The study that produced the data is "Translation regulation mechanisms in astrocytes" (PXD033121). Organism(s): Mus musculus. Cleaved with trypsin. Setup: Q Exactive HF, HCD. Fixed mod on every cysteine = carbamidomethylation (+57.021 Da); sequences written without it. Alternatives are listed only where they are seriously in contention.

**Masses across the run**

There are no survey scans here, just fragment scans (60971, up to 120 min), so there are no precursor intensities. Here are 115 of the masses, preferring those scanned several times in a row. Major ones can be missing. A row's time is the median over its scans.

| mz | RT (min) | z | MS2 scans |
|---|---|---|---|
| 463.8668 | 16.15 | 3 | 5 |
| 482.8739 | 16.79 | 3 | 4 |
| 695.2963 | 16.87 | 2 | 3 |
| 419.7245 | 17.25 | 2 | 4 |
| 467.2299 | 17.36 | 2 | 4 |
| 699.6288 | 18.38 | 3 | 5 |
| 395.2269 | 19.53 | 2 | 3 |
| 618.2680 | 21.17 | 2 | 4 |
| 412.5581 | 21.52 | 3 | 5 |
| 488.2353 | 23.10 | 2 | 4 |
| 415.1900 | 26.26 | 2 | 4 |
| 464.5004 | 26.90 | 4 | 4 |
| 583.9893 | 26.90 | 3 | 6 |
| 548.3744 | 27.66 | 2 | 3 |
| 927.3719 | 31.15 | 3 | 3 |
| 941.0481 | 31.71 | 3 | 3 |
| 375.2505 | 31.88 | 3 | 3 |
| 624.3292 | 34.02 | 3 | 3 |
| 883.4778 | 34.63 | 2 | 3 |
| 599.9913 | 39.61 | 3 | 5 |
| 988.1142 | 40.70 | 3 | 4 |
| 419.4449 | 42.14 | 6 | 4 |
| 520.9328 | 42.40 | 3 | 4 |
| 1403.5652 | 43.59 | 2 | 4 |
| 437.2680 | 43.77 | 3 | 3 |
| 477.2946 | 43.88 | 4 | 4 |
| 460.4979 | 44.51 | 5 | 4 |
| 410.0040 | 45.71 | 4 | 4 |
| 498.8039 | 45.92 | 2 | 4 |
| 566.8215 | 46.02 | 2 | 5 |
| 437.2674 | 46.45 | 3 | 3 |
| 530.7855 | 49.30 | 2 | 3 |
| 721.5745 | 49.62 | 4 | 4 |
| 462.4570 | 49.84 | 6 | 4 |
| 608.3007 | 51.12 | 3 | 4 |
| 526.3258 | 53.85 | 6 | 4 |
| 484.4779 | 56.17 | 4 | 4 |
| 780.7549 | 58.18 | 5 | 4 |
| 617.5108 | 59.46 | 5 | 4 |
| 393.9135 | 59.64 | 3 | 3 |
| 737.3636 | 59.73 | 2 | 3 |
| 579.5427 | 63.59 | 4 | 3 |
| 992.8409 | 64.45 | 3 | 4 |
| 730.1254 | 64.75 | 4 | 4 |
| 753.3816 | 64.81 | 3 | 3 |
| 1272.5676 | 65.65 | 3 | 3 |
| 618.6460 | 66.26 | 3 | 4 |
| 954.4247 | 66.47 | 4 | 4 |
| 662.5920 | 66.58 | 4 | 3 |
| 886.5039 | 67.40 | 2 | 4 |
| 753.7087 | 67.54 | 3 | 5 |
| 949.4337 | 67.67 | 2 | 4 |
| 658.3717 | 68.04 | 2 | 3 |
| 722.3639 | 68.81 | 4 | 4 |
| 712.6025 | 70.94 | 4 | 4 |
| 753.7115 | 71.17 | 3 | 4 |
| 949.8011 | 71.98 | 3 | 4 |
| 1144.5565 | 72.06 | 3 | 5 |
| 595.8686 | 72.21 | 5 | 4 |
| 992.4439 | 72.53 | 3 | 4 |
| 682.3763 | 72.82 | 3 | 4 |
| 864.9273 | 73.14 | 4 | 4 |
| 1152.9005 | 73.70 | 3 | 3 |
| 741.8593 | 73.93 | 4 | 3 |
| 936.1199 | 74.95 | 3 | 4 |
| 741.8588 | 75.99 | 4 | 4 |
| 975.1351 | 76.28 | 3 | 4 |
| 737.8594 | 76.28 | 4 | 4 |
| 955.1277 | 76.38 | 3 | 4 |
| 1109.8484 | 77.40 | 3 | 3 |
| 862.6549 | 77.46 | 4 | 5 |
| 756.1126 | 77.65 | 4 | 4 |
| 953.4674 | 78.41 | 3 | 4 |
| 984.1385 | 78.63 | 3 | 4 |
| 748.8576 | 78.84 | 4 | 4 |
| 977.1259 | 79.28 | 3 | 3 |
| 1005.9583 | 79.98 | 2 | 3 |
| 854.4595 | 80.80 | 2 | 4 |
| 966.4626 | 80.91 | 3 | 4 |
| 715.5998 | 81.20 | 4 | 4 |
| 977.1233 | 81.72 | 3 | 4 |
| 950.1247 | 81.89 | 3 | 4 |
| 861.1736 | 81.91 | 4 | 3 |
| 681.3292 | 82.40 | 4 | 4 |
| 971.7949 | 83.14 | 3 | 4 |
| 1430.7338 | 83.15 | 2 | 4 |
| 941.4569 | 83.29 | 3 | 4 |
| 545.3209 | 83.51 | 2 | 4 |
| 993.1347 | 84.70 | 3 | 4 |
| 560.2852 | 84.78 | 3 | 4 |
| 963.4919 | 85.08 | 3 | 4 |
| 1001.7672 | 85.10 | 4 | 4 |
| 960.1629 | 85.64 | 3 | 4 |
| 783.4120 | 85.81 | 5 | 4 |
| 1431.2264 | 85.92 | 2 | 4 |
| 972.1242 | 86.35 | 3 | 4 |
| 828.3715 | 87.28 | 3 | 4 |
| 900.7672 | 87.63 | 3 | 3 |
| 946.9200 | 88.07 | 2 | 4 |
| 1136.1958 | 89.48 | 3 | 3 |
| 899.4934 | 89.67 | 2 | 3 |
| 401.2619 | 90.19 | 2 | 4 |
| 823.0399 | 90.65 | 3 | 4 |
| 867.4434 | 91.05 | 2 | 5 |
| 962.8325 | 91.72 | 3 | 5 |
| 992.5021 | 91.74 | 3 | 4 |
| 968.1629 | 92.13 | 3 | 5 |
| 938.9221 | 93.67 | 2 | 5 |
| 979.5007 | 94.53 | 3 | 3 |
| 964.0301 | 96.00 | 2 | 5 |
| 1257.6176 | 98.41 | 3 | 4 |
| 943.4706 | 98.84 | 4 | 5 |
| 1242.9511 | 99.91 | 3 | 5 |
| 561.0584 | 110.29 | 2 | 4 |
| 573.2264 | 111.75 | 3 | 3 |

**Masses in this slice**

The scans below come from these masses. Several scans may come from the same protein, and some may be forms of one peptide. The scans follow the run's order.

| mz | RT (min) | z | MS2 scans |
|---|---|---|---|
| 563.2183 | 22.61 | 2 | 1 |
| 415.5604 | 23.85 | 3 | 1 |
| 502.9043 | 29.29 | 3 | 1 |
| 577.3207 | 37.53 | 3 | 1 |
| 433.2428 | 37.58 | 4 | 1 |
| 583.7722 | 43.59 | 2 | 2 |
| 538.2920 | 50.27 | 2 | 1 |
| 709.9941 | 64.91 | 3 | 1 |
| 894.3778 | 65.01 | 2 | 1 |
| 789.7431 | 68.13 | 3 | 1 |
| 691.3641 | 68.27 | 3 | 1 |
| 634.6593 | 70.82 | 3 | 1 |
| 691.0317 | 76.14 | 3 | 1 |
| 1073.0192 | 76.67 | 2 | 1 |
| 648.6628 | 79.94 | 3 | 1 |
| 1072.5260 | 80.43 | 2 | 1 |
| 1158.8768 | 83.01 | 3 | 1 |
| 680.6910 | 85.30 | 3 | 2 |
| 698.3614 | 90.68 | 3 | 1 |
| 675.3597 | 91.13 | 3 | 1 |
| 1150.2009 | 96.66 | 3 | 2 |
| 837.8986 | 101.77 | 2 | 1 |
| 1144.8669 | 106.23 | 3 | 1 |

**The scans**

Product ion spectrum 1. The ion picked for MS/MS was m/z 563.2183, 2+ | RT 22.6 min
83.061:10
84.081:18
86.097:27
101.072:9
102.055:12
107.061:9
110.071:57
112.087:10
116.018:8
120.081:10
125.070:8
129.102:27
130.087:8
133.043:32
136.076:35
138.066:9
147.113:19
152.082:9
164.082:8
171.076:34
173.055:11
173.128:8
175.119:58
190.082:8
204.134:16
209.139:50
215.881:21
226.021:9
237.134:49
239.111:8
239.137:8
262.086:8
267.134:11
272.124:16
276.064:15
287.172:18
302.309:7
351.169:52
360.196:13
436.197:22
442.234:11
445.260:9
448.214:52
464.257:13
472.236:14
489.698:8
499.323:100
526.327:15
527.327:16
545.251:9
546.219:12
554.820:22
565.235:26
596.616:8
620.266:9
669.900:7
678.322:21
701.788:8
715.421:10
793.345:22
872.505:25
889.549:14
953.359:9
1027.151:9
Interpretation: GDCDLETCR
Estimated probability: 99%
Explained peaks:
y1	175.119
y3	436.197
y4	565.235
y5	678.322
y6	793.345
b2	173.055
immonium L/I	86.097
immonium E	102.055
immonium R-NH3	112.087
immonium C(cam)	133.043

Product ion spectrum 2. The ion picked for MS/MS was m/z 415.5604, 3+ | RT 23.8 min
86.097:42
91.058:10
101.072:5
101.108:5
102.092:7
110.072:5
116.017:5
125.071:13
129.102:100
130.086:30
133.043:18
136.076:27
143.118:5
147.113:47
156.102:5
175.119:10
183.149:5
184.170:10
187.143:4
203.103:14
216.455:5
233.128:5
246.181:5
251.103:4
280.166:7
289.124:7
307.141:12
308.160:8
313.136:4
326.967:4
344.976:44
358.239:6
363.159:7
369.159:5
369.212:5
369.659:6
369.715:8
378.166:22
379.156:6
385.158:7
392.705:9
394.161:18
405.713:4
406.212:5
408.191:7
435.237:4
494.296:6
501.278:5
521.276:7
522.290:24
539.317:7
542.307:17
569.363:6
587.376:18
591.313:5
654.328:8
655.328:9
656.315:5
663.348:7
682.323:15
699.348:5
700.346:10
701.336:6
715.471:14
Interpretation: KDPLQDICKK
Estimated probability: 90%
Explained peaks:
y1	147.113
y3	435.237
y5	663.348
y8^2	501.278
y1-H2O	129.102
y1-NH3	130.086
a1	101.108
immonium L/I	86.097
immonium Q	101.072
immonium C(cam)	133.043

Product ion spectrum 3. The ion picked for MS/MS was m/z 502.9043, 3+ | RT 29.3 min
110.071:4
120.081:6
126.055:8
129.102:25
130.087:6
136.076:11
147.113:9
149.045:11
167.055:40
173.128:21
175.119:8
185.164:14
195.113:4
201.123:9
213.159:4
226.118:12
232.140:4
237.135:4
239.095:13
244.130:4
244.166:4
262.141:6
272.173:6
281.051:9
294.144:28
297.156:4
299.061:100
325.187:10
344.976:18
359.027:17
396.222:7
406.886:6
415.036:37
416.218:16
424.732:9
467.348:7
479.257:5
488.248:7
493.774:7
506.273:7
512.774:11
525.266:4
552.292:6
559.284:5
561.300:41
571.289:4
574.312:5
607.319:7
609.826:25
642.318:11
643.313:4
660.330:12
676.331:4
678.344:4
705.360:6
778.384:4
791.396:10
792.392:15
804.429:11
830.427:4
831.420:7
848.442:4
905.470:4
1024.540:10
Interpretation: VHYQDQETSFPR
Estimated probability: 90%
Explained peaks:
y1	175.119
y2	272.173
y4	506.273
y5	607.319
b2	237.135
immonium H	110.071
immonium F	120.081
immonium Y	136.076

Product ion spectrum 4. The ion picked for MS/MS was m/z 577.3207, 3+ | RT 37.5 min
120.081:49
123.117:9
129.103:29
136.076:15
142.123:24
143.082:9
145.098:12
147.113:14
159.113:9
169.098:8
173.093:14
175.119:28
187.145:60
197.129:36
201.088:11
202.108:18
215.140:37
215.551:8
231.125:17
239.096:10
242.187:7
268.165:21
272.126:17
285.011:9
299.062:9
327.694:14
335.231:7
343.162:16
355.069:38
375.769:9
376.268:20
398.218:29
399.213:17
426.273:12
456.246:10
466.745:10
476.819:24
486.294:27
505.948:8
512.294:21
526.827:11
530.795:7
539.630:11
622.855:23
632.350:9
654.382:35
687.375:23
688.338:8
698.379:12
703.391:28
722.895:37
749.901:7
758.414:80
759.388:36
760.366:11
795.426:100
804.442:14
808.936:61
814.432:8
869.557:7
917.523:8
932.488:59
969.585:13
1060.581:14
Interpretation: ITAAEALKHPWISHR
Estimated probability: 99%
Explained peaks:
y1	175.119
y3	399.213
y4	512.294
y5	698.379
y6	795.426
y6^2	398.218
y7	932.488
y7^2	466.745
y8	1060.581
y8^2	530.795
y10^2	622.855
y11^2	687.375
y12^2	722.895
y13^2	758.414
y13^3	505.948
y14^2	808.936
y14^3	539.630
b2	215.140
y13-NH3^2	749.901
b2-H2O	197.129
b3-H2O	268.165
b9-H2O	917.523
a2	187.145
internal-AA	143.082
internal-TA-CO	145.098
internal-TA	173.093
internal-AE	201.088
internal-LK	242.187
internal-AAE	272.126
internal-AAEA	343.162

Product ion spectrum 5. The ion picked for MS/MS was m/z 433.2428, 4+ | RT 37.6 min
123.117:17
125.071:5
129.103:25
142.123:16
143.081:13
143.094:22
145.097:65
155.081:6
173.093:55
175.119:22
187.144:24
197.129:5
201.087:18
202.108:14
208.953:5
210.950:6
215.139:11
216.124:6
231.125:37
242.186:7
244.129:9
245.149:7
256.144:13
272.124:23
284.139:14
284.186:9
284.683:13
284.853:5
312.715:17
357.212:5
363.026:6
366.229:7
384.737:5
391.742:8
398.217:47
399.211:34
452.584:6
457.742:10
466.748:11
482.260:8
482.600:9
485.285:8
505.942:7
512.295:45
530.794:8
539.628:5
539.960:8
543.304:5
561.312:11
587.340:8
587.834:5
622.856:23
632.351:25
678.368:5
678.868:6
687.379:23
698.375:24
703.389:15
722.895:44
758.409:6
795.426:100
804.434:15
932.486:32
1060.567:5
Same neutral mass as scan 4, at another charge and at about the same time. Shared peaks include that scan's y7^2, y8^2, y10^2, y11^2, y12^2, y13^2, y13^3 and y14^3.
Interpretation: ITAAEALKHPWISHR
Estimated probability: 99%
Explained peaks:
y1	175.119
y3	399.211
y4	512.295
y5	698.375
y6	795.426
y6^2	398.217
y7	932.486
y7^2	466.748
y8^2	530.794
y9^2	587.340
y10^2	622.856
y11^2	687.379
y12^2	722.895
y12^3	482.260
y13^2	758.409
y13^3	505.942
y14^3	539.628
b2	215.139
b4	357.212
y7-H2O^2	457.742
y11-H2O^2	678.368
y11-NH3^2	678.868
b2-H2O	197.129
a2	187.144
internal-AA	143.081
internal-TA-CO	145.097
internal-TA-H2O	155.081
internal-TA	173.093
internal-AE	201.087
internal-LK	242.186
internal-TAA	244.129
internal-PW-CO	256.144
internal-AAE	272.124
internal-PW	284.139
y14^3 isotope	539.960

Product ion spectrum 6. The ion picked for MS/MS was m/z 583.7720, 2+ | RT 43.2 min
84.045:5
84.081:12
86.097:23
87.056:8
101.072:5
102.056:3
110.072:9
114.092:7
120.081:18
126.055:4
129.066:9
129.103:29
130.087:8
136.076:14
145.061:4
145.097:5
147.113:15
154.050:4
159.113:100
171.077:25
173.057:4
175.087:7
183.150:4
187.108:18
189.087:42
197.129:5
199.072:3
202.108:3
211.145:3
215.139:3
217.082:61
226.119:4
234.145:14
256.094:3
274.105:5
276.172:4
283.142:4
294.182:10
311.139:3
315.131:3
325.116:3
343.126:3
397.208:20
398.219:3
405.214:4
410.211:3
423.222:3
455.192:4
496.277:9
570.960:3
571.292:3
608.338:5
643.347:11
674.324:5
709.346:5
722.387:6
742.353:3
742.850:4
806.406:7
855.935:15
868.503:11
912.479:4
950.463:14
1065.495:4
Interpretation: ESGSPAQEFSK
Estimated probability: 98%
Explained peaks:
y1	147.113
y2	234.145
y6	709.346
y7	806.406
y9	950.463
b2	217.082
b3	274.105
y1-H2O	129.103
y1-NH3	130.087
b2-H2O	199.072
b3-H2O	256.094
b4-H2O	343.126
a1	102.056
a2	189.087
immonium E-H2O	84.045
immonium K-NH3	84.081
immonium Q	101.072
immonium F	120.081

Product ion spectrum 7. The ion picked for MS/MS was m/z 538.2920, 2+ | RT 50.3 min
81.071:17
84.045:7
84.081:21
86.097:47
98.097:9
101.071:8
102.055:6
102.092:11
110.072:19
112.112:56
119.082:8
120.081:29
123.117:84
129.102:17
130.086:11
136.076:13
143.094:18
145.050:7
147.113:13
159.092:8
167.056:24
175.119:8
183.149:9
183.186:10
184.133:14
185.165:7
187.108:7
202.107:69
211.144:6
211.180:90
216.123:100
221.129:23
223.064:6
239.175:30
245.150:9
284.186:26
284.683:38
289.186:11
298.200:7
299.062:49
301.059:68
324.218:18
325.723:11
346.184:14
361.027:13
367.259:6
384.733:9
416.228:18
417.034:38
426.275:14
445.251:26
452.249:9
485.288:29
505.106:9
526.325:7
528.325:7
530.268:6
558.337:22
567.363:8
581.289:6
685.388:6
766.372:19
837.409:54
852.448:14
Interpretation: [Delta:H(2)C(2)]-VLAGQEYAAK
Estimated probability: 65%
Explained peaks:
y1	147.113
y3	289.186
y4	452.249
y5	581.289
y7	766.372
y8	837.409
b2	239.175
y1-H2O	129.102
y1-NH3	130.086
a1	98.097
a2	211.180
immonium E-H2O	84.045
immonium K-NH3	84.081
immonium L/I	86.097
immonium Q	101.071
immonium E	102.055
immonium Y	136.076

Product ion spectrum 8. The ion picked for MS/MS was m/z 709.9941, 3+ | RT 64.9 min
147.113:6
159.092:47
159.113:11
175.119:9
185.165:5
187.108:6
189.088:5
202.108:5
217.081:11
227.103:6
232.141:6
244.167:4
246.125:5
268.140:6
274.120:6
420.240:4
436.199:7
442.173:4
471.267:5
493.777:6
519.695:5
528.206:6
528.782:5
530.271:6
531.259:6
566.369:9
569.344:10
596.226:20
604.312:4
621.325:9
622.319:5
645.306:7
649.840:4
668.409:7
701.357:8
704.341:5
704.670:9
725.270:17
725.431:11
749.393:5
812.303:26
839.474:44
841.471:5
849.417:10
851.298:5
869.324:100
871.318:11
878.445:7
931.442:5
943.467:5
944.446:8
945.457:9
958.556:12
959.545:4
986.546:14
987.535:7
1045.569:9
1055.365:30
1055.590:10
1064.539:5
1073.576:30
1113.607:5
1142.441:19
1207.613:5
Interpretation: ALRLDVGNFSWGSECCTR
Estimated probability: 99%
Explained peaks:
y1	175.119
y3	436.199
y4	596.226
y5	725.270
y6	812.303
y7	869.324
y8^2	528.206
y9	1142.441
b5	569.344
b6	668.409
b7	725.431
b8	839.474
b8^2	420.240
b9	986.546
b9^2	493.777
b10	1073.576
y8-NH3^2	519.695
b10-NH3^2	528.782
b11-H2O^2	621.325
b12-H2O^2	649.840
internal-SE-CO	189.088
internal-SE	217.081
internal-SW-CO	246.125
internal-SW	274.120
immonium W	159.092

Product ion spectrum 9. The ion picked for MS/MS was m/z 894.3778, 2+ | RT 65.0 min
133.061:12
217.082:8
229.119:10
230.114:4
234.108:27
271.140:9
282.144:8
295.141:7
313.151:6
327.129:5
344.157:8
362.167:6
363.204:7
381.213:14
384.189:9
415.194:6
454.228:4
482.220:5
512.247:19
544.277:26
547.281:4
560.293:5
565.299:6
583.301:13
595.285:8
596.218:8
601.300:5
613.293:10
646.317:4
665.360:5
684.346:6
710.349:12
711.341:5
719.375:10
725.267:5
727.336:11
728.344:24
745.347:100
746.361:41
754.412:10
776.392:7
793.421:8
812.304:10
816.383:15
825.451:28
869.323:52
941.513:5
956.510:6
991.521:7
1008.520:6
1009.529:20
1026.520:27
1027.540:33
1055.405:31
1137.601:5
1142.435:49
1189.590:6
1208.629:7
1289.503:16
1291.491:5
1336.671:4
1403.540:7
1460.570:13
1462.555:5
Against scan 8, the neutral mass is about 340.22 Da lighter. Recurring here: scan 8's y5, y6, y7 and y9. Moved by the same mass: scan 8's b5 to 229.119 (b2 here), b9 to 646.317 (b6 here).
Interpretation: LDVGNFSWGSECCTR
Estimated probability: 99%
Explained peaks:
y5	725.267
y6	812.304
y7	869.323
y8	1055.405
y9	1142.435
y10	1289.503
y11	1403.540
y12	1460.570
b2	229.119
b6	646.317
b5-NH3	482.220
internal-VGN	271.140

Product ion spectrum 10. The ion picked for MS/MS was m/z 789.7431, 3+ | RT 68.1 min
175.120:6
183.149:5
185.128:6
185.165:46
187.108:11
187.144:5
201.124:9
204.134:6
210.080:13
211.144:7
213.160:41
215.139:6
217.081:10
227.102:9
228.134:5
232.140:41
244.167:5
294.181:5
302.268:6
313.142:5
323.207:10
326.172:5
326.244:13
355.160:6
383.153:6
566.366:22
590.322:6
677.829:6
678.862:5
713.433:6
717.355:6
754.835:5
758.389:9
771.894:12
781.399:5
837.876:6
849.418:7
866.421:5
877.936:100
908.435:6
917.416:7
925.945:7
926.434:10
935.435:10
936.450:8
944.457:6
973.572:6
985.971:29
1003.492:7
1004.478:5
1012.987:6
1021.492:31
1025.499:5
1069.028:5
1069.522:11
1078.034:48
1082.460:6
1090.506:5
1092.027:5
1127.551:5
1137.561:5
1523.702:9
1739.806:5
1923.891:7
Interpretation: IVLATDPDADRLAVAELQEN[Deamidated]GR
Estimated probability: 98%
Explained peaks:
y1	175.120
y2	232.140
y6	717.355
y8	917.416
y12^2	678.862
y14^2	771.894
y16^2	877.936
y17^2	935.435
y18^2	985.971
y19^2	1021.492
y20^2	1078.034
y21^2	1127.551
b2	213.160
b3	326.244
y10-H2O	1069.522
y17-H2O^2	926.434
y19-NH3^2	1012.987
y20-H2O^2	1069.028
a2	185.165
internal-LA	185.128
internal-TD	217.081

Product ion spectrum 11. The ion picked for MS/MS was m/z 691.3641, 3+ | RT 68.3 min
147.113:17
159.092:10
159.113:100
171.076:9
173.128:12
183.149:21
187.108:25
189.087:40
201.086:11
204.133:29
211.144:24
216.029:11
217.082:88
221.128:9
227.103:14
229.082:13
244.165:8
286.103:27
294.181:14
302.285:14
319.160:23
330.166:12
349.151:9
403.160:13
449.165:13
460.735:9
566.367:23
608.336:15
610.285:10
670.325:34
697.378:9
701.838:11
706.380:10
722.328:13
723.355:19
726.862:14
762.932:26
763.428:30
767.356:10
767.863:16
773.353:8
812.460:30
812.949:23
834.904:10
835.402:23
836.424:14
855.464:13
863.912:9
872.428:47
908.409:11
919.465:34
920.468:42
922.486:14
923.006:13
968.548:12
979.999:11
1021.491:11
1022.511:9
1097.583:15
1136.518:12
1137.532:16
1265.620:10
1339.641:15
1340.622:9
Interpretation: [Acetyl]-ADGYVLEGKELEFYLRK
Estimated probability: 85%
Explained peaks:
y1	147.113
y6	855.464
y7	968.548
y8	1097.583
y11^2	706.380
y12^2	762.932
y13^2	812.460
y15^2	922.486
y16^2	979.999
b2	229.082
b3	286.103
b4	449.165
y11-H2O^2	697.378
a2	201.086
y12^2 isotope	763.428

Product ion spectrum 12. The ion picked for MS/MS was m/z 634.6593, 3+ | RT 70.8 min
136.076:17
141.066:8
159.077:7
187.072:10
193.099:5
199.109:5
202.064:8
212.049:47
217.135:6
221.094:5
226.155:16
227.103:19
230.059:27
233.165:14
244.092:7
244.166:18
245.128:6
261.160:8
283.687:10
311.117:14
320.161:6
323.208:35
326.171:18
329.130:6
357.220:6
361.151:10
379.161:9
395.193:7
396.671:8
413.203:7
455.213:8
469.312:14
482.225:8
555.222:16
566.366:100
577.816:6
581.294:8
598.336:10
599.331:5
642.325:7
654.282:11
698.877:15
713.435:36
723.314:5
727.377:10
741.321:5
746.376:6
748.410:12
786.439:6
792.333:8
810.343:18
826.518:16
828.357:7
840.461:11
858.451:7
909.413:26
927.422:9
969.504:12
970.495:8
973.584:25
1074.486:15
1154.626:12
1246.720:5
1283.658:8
Interpretation: ADGYVLEGKELEFYLR
Estimated probability: 99%
Explained peaks:
y4	598.336
y5	727.377
y6	840.461
y7	969.504
y9	1154.626
y9^2	577.816
y10	1283.658
y10^2	642.325
y11^2	698.877
y12^2	748.410
y14^2	858.451
b2	187.072
b3	244.092
a2	159.077
immonium Y	136.076

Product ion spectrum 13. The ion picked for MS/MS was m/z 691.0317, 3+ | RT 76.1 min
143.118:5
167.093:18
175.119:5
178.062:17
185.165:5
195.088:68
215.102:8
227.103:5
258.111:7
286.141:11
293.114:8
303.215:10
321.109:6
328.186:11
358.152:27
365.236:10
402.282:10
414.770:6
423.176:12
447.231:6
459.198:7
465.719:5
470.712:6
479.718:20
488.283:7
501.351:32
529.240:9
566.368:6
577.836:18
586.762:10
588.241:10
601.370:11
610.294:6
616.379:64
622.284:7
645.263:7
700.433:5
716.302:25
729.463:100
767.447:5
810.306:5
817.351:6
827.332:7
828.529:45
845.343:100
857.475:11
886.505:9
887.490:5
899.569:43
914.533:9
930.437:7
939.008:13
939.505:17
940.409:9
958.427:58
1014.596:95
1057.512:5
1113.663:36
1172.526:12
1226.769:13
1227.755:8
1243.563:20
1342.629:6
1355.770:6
Interpretation: GHYTEGAELVDAVLDVVRK
Estimated probability: 99%
Explained peaks:
y2	303.215
y3	402.282
y4	501.351
y5	616.379
y6	729.463
y6^2	365.236
y7	828.529
y7^2	414.770
y8	899.569
y9	1014.596
y10	1113.663
y16^2	857.475
y17^2	939.008
b2	195.088
b3	358.152
b4	459.198
b5	588.241
b6	645.263
b7	716.302
b8	845.343
b8^2	423.176
b9	958.427
b9^2	479.718
b11	1172.526
b11^2	586.762
b12	1243.563
b12^2	622.284
b13	1342.629
b8-H2O	827.332
b9-H2O	940.409
b9-H2O^2	470.712
a2	167.093
a8	817.351
a9	930.437
internal-VD	215.102
internal-EGA	258.111
internal-VDA	286.141
internal-LVD	328.186
y17^2 isotope	939.505

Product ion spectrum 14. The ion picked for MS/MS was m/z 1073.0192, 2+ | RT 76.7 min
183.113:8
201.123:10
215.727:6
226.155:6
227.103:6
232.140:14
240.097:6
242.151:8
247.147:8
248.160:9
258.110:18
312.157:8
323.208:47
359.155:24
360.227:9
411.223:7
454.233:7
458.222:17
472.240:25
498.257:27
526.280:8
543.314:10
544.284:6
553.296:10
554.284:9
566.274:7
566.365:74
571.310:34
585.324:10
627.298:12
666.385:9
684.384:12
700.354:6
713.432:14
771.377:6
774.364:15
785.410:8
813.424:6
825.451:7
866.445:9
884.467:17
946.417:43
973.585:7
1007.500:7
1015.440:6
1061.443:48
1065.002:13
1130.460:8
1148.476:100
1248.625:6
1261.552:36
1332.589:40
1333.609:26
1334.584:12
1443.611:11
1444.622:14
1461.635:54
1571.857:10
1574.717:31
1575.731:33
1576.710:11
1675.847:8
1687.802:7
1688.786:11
Interpretation: VTEQLIEAISN[Deamidated]GDFESYTK
Estimated probability: 99%
Explained peaks:
y2	248.160
y3	411.223
y4	498.257
y5	627.298
y6	774.364
y8	946.417
y9	1061.443
y10	1148.476
y11	1261.552
y12	1332.589
y13	1461.635
y14	1574.717
y15	1687.802
b2	201.123
b4	458.222
b5	571.310
b6	684.384
b7	813.424
b8	884.467
y10-H2O	1130.460
y13-H2O	1443.611
y13-NH3	1444.622
b2-H2O	183.113
b3-H2O	312.157
b5-H2O	553.296
b5-NH3	554.284
b6-H2O	666.385
b8-H2O	866.445
a5	543.314
internal-EQ-H2O	240.097
internal-QL	242.151
internal-EQ	258.110
internal-TEQ	359.155
internal-TEQL	472.240
y14 isotope	1575.731

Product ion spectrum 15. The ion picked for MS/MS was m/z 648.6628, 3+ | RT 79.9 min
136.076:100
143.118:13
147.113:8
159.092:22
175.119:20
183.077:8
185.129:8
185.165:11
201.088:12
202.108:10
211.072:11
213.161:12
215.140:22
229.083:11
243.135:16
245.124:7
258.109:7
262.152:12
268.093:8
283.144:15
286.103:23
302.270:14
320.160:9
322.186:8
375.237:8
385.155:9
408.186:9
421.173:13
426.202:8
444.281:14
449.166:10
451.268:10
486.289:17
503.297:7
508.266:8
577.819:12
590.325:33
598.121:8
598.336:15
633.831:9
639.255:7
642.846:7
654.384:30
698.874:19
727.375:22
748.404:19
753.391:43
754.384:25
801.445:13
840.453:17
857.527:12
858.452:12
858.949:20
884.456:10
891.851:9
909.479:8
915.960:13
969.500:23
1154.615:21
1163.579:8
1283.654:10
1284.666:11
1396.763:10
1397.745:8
Against scan 12, this peptide measures about 42.01 Da heavier. Shared peaks include that scan's y6, y7, y9, y9^2, y10, y11^2, y12^2 and y14^2. Moved by the same mass: scan 12's b2 to 229.083, b3 to 286.103.
Interpretation: [Acetyl]-ADGYVLEGKELEFYLR
Estimated probability: 80%
Explained peaks:
y1	175.119
y3	451.268
y4	598.336
y5	727.375
y6	840.453
y7	969.500
y9	1154.615
y9^2	577.819
y10	1283.654
y11	1396.763
y11^2	698.874
y12^2	748.404
y14^2	858.452
y15^2	915.960
b2	229.083
b3	286.103
b4	449.166
y10-NH3^2	633.831
b2-H2O	211.072
b3-H2O	268.093
a2	201.088
a3	258.109
a4	421.173
internal-VL-CO	185.165
internal-VL	213.161
internal-LE-CO	215.140
internal-LE	243.135
internal-GYV	320.160
immonium Y	136.076
y14^2 isotope	858.949
y10 isotope	1284.666

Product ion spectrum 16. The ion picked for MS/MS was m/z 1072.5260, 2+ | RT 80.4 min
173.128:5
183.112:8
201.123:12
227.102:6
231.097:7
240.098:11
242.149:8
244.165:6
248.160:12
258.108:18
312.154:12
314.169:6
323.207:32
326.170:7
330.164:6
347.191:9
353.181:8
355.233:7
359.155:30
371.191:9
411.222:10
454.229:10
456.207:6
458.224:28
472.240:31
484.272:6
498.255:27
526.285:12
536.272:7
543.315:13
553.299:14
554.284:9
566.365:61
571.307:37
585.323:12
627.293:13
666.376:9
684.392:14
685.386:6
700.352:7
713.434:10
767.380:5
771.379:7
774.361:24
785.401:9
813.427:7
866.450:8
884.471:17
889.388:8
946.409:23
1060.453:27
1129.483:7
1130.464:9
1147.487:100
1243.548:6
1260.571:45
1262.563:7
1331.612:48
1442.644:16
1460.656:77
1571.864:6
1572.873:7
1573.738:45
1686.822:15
Compared with scan 14, this peptide measures about 0.99 Da lighter. The peaks in common include scan 14's b7, b8, y2, y3, y4, y5, y6 and y8. Moved by the same mass: that scan's y9 to 1060.453, y10 to 1147.487, y11 to 1260.571, y12 to 1331.612, y13 to 1460.656.
Interpretation: VTEQLIEAISNGDFESYTK
Estimated probability: 99%
Explained peaks:
y2	248.160
y3	411.222
y4	498.255
y5	627.293
y6	774.361
y7	889.388
y8	946.409
y9	1060.453
y10	1147.487
y11	1260.571
y12	1331.612
y13	1460.656
y14	1573.738
y15	1686.822
b2	201.123
b3	330.164
b4	458.224
b5	571.307
b6	684.392
b7	813.427
b8	884.471
y10-H2O	1129.483
y10-NH3	1130.464
y11-NH3	1243.548
y13-H2O	1442.644
b2-H2O	183.112
b3-H2O	312.154
b5-H2O	553.299
b5-NH3	554.284
b6-H2O	666.376
b8-H2O	866.450
a2	173.128
a5	543.315
internal-TE	231.097
internal-EQ-H2O	240.098
internal-QL	242.149
internal-EQ	258.108
internal-IEA	314.169
internal-EQL-H2O	353.181
internal-QLI	355.233
internal-TEQ	359.155
internal-EQL	371.191
internal-TEQL	472.240
internal-EQLI	484.272

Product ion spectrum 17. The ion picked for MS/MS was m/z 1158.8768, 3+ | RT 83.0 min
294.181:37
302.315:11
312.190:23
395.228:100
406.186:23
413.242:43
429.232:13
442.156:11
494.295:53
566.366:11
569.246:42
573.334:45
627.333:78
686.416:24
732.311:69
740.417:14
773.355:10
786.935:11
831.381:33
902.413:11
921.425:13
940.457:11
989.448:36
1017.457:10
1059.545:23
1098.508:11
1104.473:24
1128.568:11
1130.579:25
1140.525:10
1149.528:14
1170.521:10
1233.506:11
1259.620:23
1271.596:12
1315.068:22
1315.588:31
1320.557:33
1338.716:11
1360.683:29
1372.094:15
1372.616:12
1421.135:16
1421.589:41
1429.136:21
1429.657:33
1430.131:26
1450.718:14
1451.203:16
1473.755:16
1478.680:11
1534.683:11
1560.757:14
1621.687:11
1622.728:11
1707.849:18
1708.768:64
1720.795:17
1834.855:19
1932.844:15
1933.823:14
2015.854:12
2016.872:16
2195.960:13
Interpretation: [Delta:H(2)C(2)]-ATLTVDKSSSTAYM[Oxidation]QLNSLTSEDSAVYYCAR
Estimated probability: 90%
Explained peaks:
y3	406.186
y4	569.246
y5	732.311
y6	831.381
y7	902.413
y8	989.448
y9	1104.473
y10	1233.506
y11	1320.557
y12	1421.589
y13	1534.683
y14	1621.687
b3	312.190
b4	413.242
b6	627.333
y20-H2O^2	1170.521
b3-H2O	294.181
b4-H2O	395.228
b5-H2O	494.295
internal-LTVD	429.232

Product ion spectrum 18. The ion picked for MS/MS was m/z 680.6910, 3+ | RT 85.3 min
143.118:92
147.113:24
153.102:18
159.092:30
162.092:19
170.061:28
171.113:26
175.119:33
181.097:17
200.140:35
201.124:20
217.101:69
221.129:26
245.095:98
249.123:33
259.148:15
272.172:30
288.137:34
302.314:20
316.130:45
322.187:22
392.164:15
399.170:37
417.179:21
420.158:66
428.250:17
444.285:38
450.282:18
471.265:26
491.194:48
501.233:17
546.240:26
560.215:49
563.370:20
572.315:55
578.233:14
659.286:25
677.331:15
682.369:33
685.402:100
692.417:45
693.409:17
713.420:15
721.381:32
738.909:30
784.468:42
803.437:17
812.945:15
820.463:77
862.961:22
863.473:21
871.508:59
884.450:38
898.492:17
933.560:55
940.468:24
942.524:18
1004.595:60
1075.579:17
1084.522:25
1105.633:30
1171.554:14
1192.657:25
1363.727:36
Interpretation: [Acetyl]-MAATFIGNSTAIQELFKR
Estimated probability: 85%
Explained peaks:
y1	175.119
y3	450.282
y4	563.370
y5	692.417
y6	820.463
y7	933.560
y8	1004.595
y9	1105.633
y10	1192.657
y12	1363.727
y12^2	682.369
y13^2	738.909
y15^2	862.961
y16^2	898.492
b2	245.095
b3	316.130
b4	417.179
b6	677.331
y6-NH3	803.437
b4-H2O	399.170
b5-H2O	546.240
a2	217.101
a3	288.137
internal-IG-CO	143.118
internal-IG	171.113
internal-TF-CO	221.129
internal-TF	249.123

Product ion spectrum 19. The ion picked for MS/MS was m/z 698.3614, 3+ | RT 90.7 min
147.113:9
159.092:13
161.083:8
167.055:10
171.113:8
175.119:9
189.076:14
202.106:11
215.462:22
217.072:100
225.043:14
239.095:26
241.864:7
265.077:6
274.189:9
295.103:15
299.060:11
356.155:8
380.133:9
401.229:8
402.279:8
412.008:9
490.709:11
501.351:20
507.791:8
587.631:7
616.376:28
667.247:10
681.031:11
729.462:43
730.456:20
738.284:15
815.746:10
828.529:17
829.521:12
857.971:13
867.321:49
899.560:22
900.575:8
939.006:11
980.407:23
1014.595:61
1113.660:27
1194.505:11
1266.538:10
Interpretation: no confident match

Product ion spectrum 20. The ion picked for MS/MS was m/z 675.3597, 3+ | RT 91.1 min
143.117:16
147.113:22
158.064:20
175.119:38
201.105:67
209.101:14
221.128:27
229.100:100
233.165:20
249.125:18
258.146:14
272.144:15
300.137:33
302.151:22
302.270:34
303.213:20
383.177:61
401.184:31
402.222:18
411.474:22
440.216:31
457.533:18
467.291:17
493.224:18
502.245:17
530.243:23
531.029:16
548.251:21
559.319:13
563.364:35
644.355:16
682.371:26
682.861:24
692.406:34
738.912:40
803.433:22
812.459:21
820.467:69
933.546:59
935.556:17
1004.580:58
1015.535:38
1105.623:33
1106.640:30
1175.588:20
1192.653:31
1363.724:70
Compared with scan 18, the neutral mass is about 15.99 Da lighter. Shared peaks include scan 18's y6, y7, y8, y9, y10, y12, y12^2 and y13^2. Moved by the same mass: that scan's b2 to 229.100, b3 to 300.137, b4 to 401.184.
Interpretation: [Delta:H(2)C(2)]-MAATFIGNSTAIQELFKR
Estimated probability: 90%
Explained peaks:
y1	175.119
y2	303.213
y4	563.364
y5	692.406
y6	820.467
y7	933.546
y8	1004.580
y9	1105.623
y10	1192.653
y12	1363.724
y12^2	682.371
y13^2	738.912
b1	158.064
b2	229.100
b3	300.137
b4	401.184
b5	548.251
y6-NH3	803.433
y6-NH3^2	402.222
b4-H2O	383.177
b5-H2O	530.243
a2	201.105
a3	272.144
internal-TF-CO	221.128
internal-TF	249.125

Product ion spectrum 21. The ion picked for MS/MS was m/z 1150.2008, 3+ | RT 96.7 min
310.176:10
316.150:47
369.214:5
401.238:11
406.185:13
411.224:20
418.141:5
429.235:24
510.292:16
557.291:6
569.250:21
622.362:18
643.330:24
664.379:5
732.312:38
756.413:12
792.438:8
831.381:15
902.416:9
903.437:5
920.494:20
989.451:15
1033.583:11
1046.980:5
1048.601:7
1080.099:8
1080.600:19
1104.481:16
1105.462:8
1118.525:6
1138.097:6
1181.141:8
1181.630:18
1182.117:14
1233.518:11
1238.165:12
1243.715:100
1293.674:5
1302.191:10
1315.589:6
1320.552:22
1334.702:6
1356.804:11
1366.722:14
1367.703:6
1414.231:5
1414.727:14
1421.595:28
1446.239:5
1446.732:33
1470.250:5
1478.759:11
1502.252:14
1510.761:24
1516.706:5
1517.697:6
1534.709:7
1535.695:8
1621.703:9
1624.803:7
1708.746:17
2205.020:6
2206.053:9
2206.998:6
Against scan 17, the neutral mass is about 26.03 Da lighter. The peaks in common include scan 17's y6, y7, y8, y9, y10, y11, y12 and y14.
Interpretation: ATLTVDKSSSTAYM[Oxidation]QLNSLTSEDSAVYYCAR
Estimated probability: 90%
Explained peaks:
y3	406.185
y4	569.250
y5	732.312
y6	831.381
y7	902.416
y8	989.451
y9	1104.481
y10	1233.518
y11	1320.552
y12	1421.595
y14	1621.703
b4-H2O	369.214
internal-TVD	316.150
internal-LTVD	429.235

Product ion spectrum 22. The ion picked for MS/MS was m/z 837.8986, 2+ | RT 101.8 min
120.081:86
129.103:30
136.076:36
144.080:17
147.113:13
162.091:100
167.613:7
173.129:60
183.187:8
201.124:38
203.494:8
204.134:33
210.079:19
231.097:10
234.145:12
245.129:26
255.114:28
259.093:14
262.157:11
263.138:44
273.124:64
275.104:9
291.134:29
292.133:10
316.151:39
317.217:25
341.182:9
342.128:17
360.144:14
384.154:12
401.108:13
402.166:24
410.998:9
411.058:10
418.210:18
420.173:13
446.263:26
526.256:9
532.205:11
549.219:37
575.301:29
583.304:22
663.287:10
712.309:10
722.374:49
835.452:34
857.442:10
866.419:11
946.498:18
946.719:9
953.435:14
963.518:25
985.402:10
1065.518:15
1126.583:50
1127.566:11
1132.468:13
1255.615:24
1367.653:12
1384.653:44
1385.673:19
Interpretation: [Acetyl]-FTEEYQLFEELGK
Estimated probability: 85%
Explained peaks:
y1	147.113
y2	204.134
y3	317.217
y4	446.263
y5	575.301
y6	722.374
y7	835.452
y8	963.518
y9	1126.583
y10	1255.615
y11	1384.653
b2	291.134
b3	420.173
b4	549.219
b7	953.435
y1-H2O	129.103
y8-NH3	946.498
y11-NH3	1367.653
b2-H2O	273.124
b3-H2O	402.166
a1	162.091
a2	263.138
internal-TE	231.097
internal-EE	259.093
immonium F	120.081
immonium Y	136.076

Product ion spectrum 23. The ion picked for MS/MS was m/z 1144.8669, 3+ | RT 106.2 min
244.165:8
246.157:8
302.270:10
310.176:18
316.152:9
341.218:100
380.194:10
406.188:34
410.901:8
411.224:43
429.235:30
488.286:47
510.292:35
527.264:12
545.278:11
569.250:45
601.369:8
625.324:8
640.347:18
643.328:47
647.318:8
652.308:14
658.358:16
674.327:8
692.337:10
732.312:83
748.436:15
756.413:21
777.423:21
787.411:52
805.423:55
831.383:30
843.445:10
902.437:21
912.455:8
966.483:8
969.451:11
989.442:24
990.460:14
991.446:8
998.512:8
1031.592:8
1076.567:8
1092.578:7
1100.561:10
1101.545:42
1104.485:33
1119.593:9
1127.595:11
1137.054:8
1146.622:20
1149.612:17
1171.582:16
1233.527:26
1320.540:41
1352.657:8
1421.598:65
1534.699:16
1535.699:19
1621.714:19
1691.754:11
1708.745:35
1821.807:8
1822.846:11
Relative to scan 21, the neutral mass is about 16.00 Da lighter. The peaks in common include that scan's y5, y6, y8, y9, y10, y11, y12 and y14.
Interpretation: ATLTVDKSSSTAYMQLNSLTSEDSAVYYCAR
Estimated probability: 65%
Competing matches: ATLTVDQSSSTAYMQLNSLTSEDSAVYYCAR (confidence 20%)
More than one peptide fits the precursor and some of the fragments.
Explained peaks, assuming the first:
y2	246.157
y3	406.188
y4	569.250
y5	732.312
y6	831.383
y8	989.442
y9	1104.485
y10	1233.527
y11	1320.540
y12	1421.598
y13	1534.699
y14	1621.714
b21^2	1100.561
internal-TVD	316.152
internal-LTVD	429.235
y13 isotope	1535.699

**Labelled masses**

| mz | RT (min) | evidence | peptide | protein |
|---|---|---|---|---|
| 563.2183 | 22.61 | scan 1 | GDCDLETCR | Dgki |
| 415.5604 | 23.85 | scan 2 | KDPLQDICKK | Pgm2l1 |
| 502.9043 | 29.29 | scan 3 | VHYQDQETSFPR | Dgki |
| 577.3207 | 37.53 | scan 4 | ITAAEALKHPWISHR | Camk2a |
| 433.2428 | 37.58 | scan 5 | ITAAEALKHPWISHR | Camk2a |
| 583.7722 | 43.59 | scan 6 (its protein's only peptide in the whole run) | ESGSPAQEFSK | Prrc2b (rests on one peptide) |
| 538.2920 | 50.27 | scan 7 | [Delta:H(2)C(2)]-VLAGQEYAAK (uncertain) | Camk2a, if the peptide is right |
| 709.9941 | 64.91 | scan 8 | ALRLDVGNFSWGSECCTR | Rps8 |
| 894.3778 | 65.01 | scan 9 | LDVGNFSWGSECCTR | Rps8 |
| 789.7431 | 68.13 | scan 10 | IVLATDPDADRLAVAELQEN[Deamidated]GR | Pgm2l1 |
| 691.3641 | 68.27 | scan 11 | [Acetyl]-ADGYVLEGKELEFYLRK | Rps8 |
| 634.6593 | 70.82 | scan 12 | ADGYVLEGKELEFYLR | Rps8 |
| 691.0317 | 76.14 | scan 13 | GHYTEGAELVDAVLDVVRK | Tubb4a |
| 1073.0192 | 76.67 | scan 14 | VTEQLIEAISN[Deamidated]GDFESYTK | Camk2a |
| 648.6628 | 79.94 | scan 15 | [Acetyl]-ADGYVLEGKELEFYLR (uncertain) | Rps8, if the peptide is right |
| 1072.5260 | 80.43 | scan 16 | VTEQLIEAISNGDFESYTK | Camk2a |
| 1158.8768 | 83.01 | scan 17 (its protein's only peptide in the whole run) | [Delta:H(2)C(2)]-ATLTVDKSSSTAYM[Oxidation]QLNSLTSEDSAVYYCAR | Igh (rests on one peptide) |
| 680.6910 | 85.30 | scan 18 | [Acetyl]-MAATFIGNSTAIQELFKR | Tubb4a |
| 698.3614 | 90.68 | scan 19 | not assigned | - |
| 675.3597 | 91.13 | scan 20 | [Delta:H(2)C(2)]-MAATFIGNSTAIQELFKR | Tubb4a |
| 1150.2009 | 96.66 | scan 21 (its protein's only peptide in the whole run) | ATLTVDKSSSTAYM[Oxidation]QLNSLTSEDSAVYYCAR | Igh (rests on one peptide) |
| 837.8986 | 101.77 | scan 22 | [Acetyl]-FTEEYQLFEELGK | Camk2a |
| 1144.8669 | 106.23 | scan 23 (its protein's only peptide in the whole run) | ATLTVDKSSSTAYMQLNSLTSEDSAVYYCAR (uncertain) | Igh, if the peptide is right (rests on one peptide) |

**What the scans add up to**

- Scans 1 and 3: 2 peptides of Diacylglycerol kinase iota (Dgki, D3YWQ0). These scans cover residues 755-763 and 783-794 of its 1050 residues.
- Scans 2 and 10: 2 peptides of Glucose 1,6-bisphosphate synthase (Pgm2l1, Q8CAA7). These scans cover residues 229-238 and 327-348 of its 621 residues.
- Scans 4, 5, 14, 16 and 22: 3 peptides of Calcium/calmodulin-dependent protein kinase type II subunit alpha (Camk2a, P11798). These scans cover residues 9-21, 260-274 and 353-371 of its 478 residues. Scan 7 may belong here too.
- Scans 8, 9, 11 and 12: 4 peptides of Small ribosomal subunit protein eS8 (Rps8, P62242). These scans cover residues 57-74 and 185-201 of its 208 residues. Scan 15 may belong here too.
- Scans 13, 18 and 20: 2 peptides of Tubulin beta-4A chain (Tubb4a, Q9D6F9). These scans cover residues 104-122 and 363-380 of its 444 residues.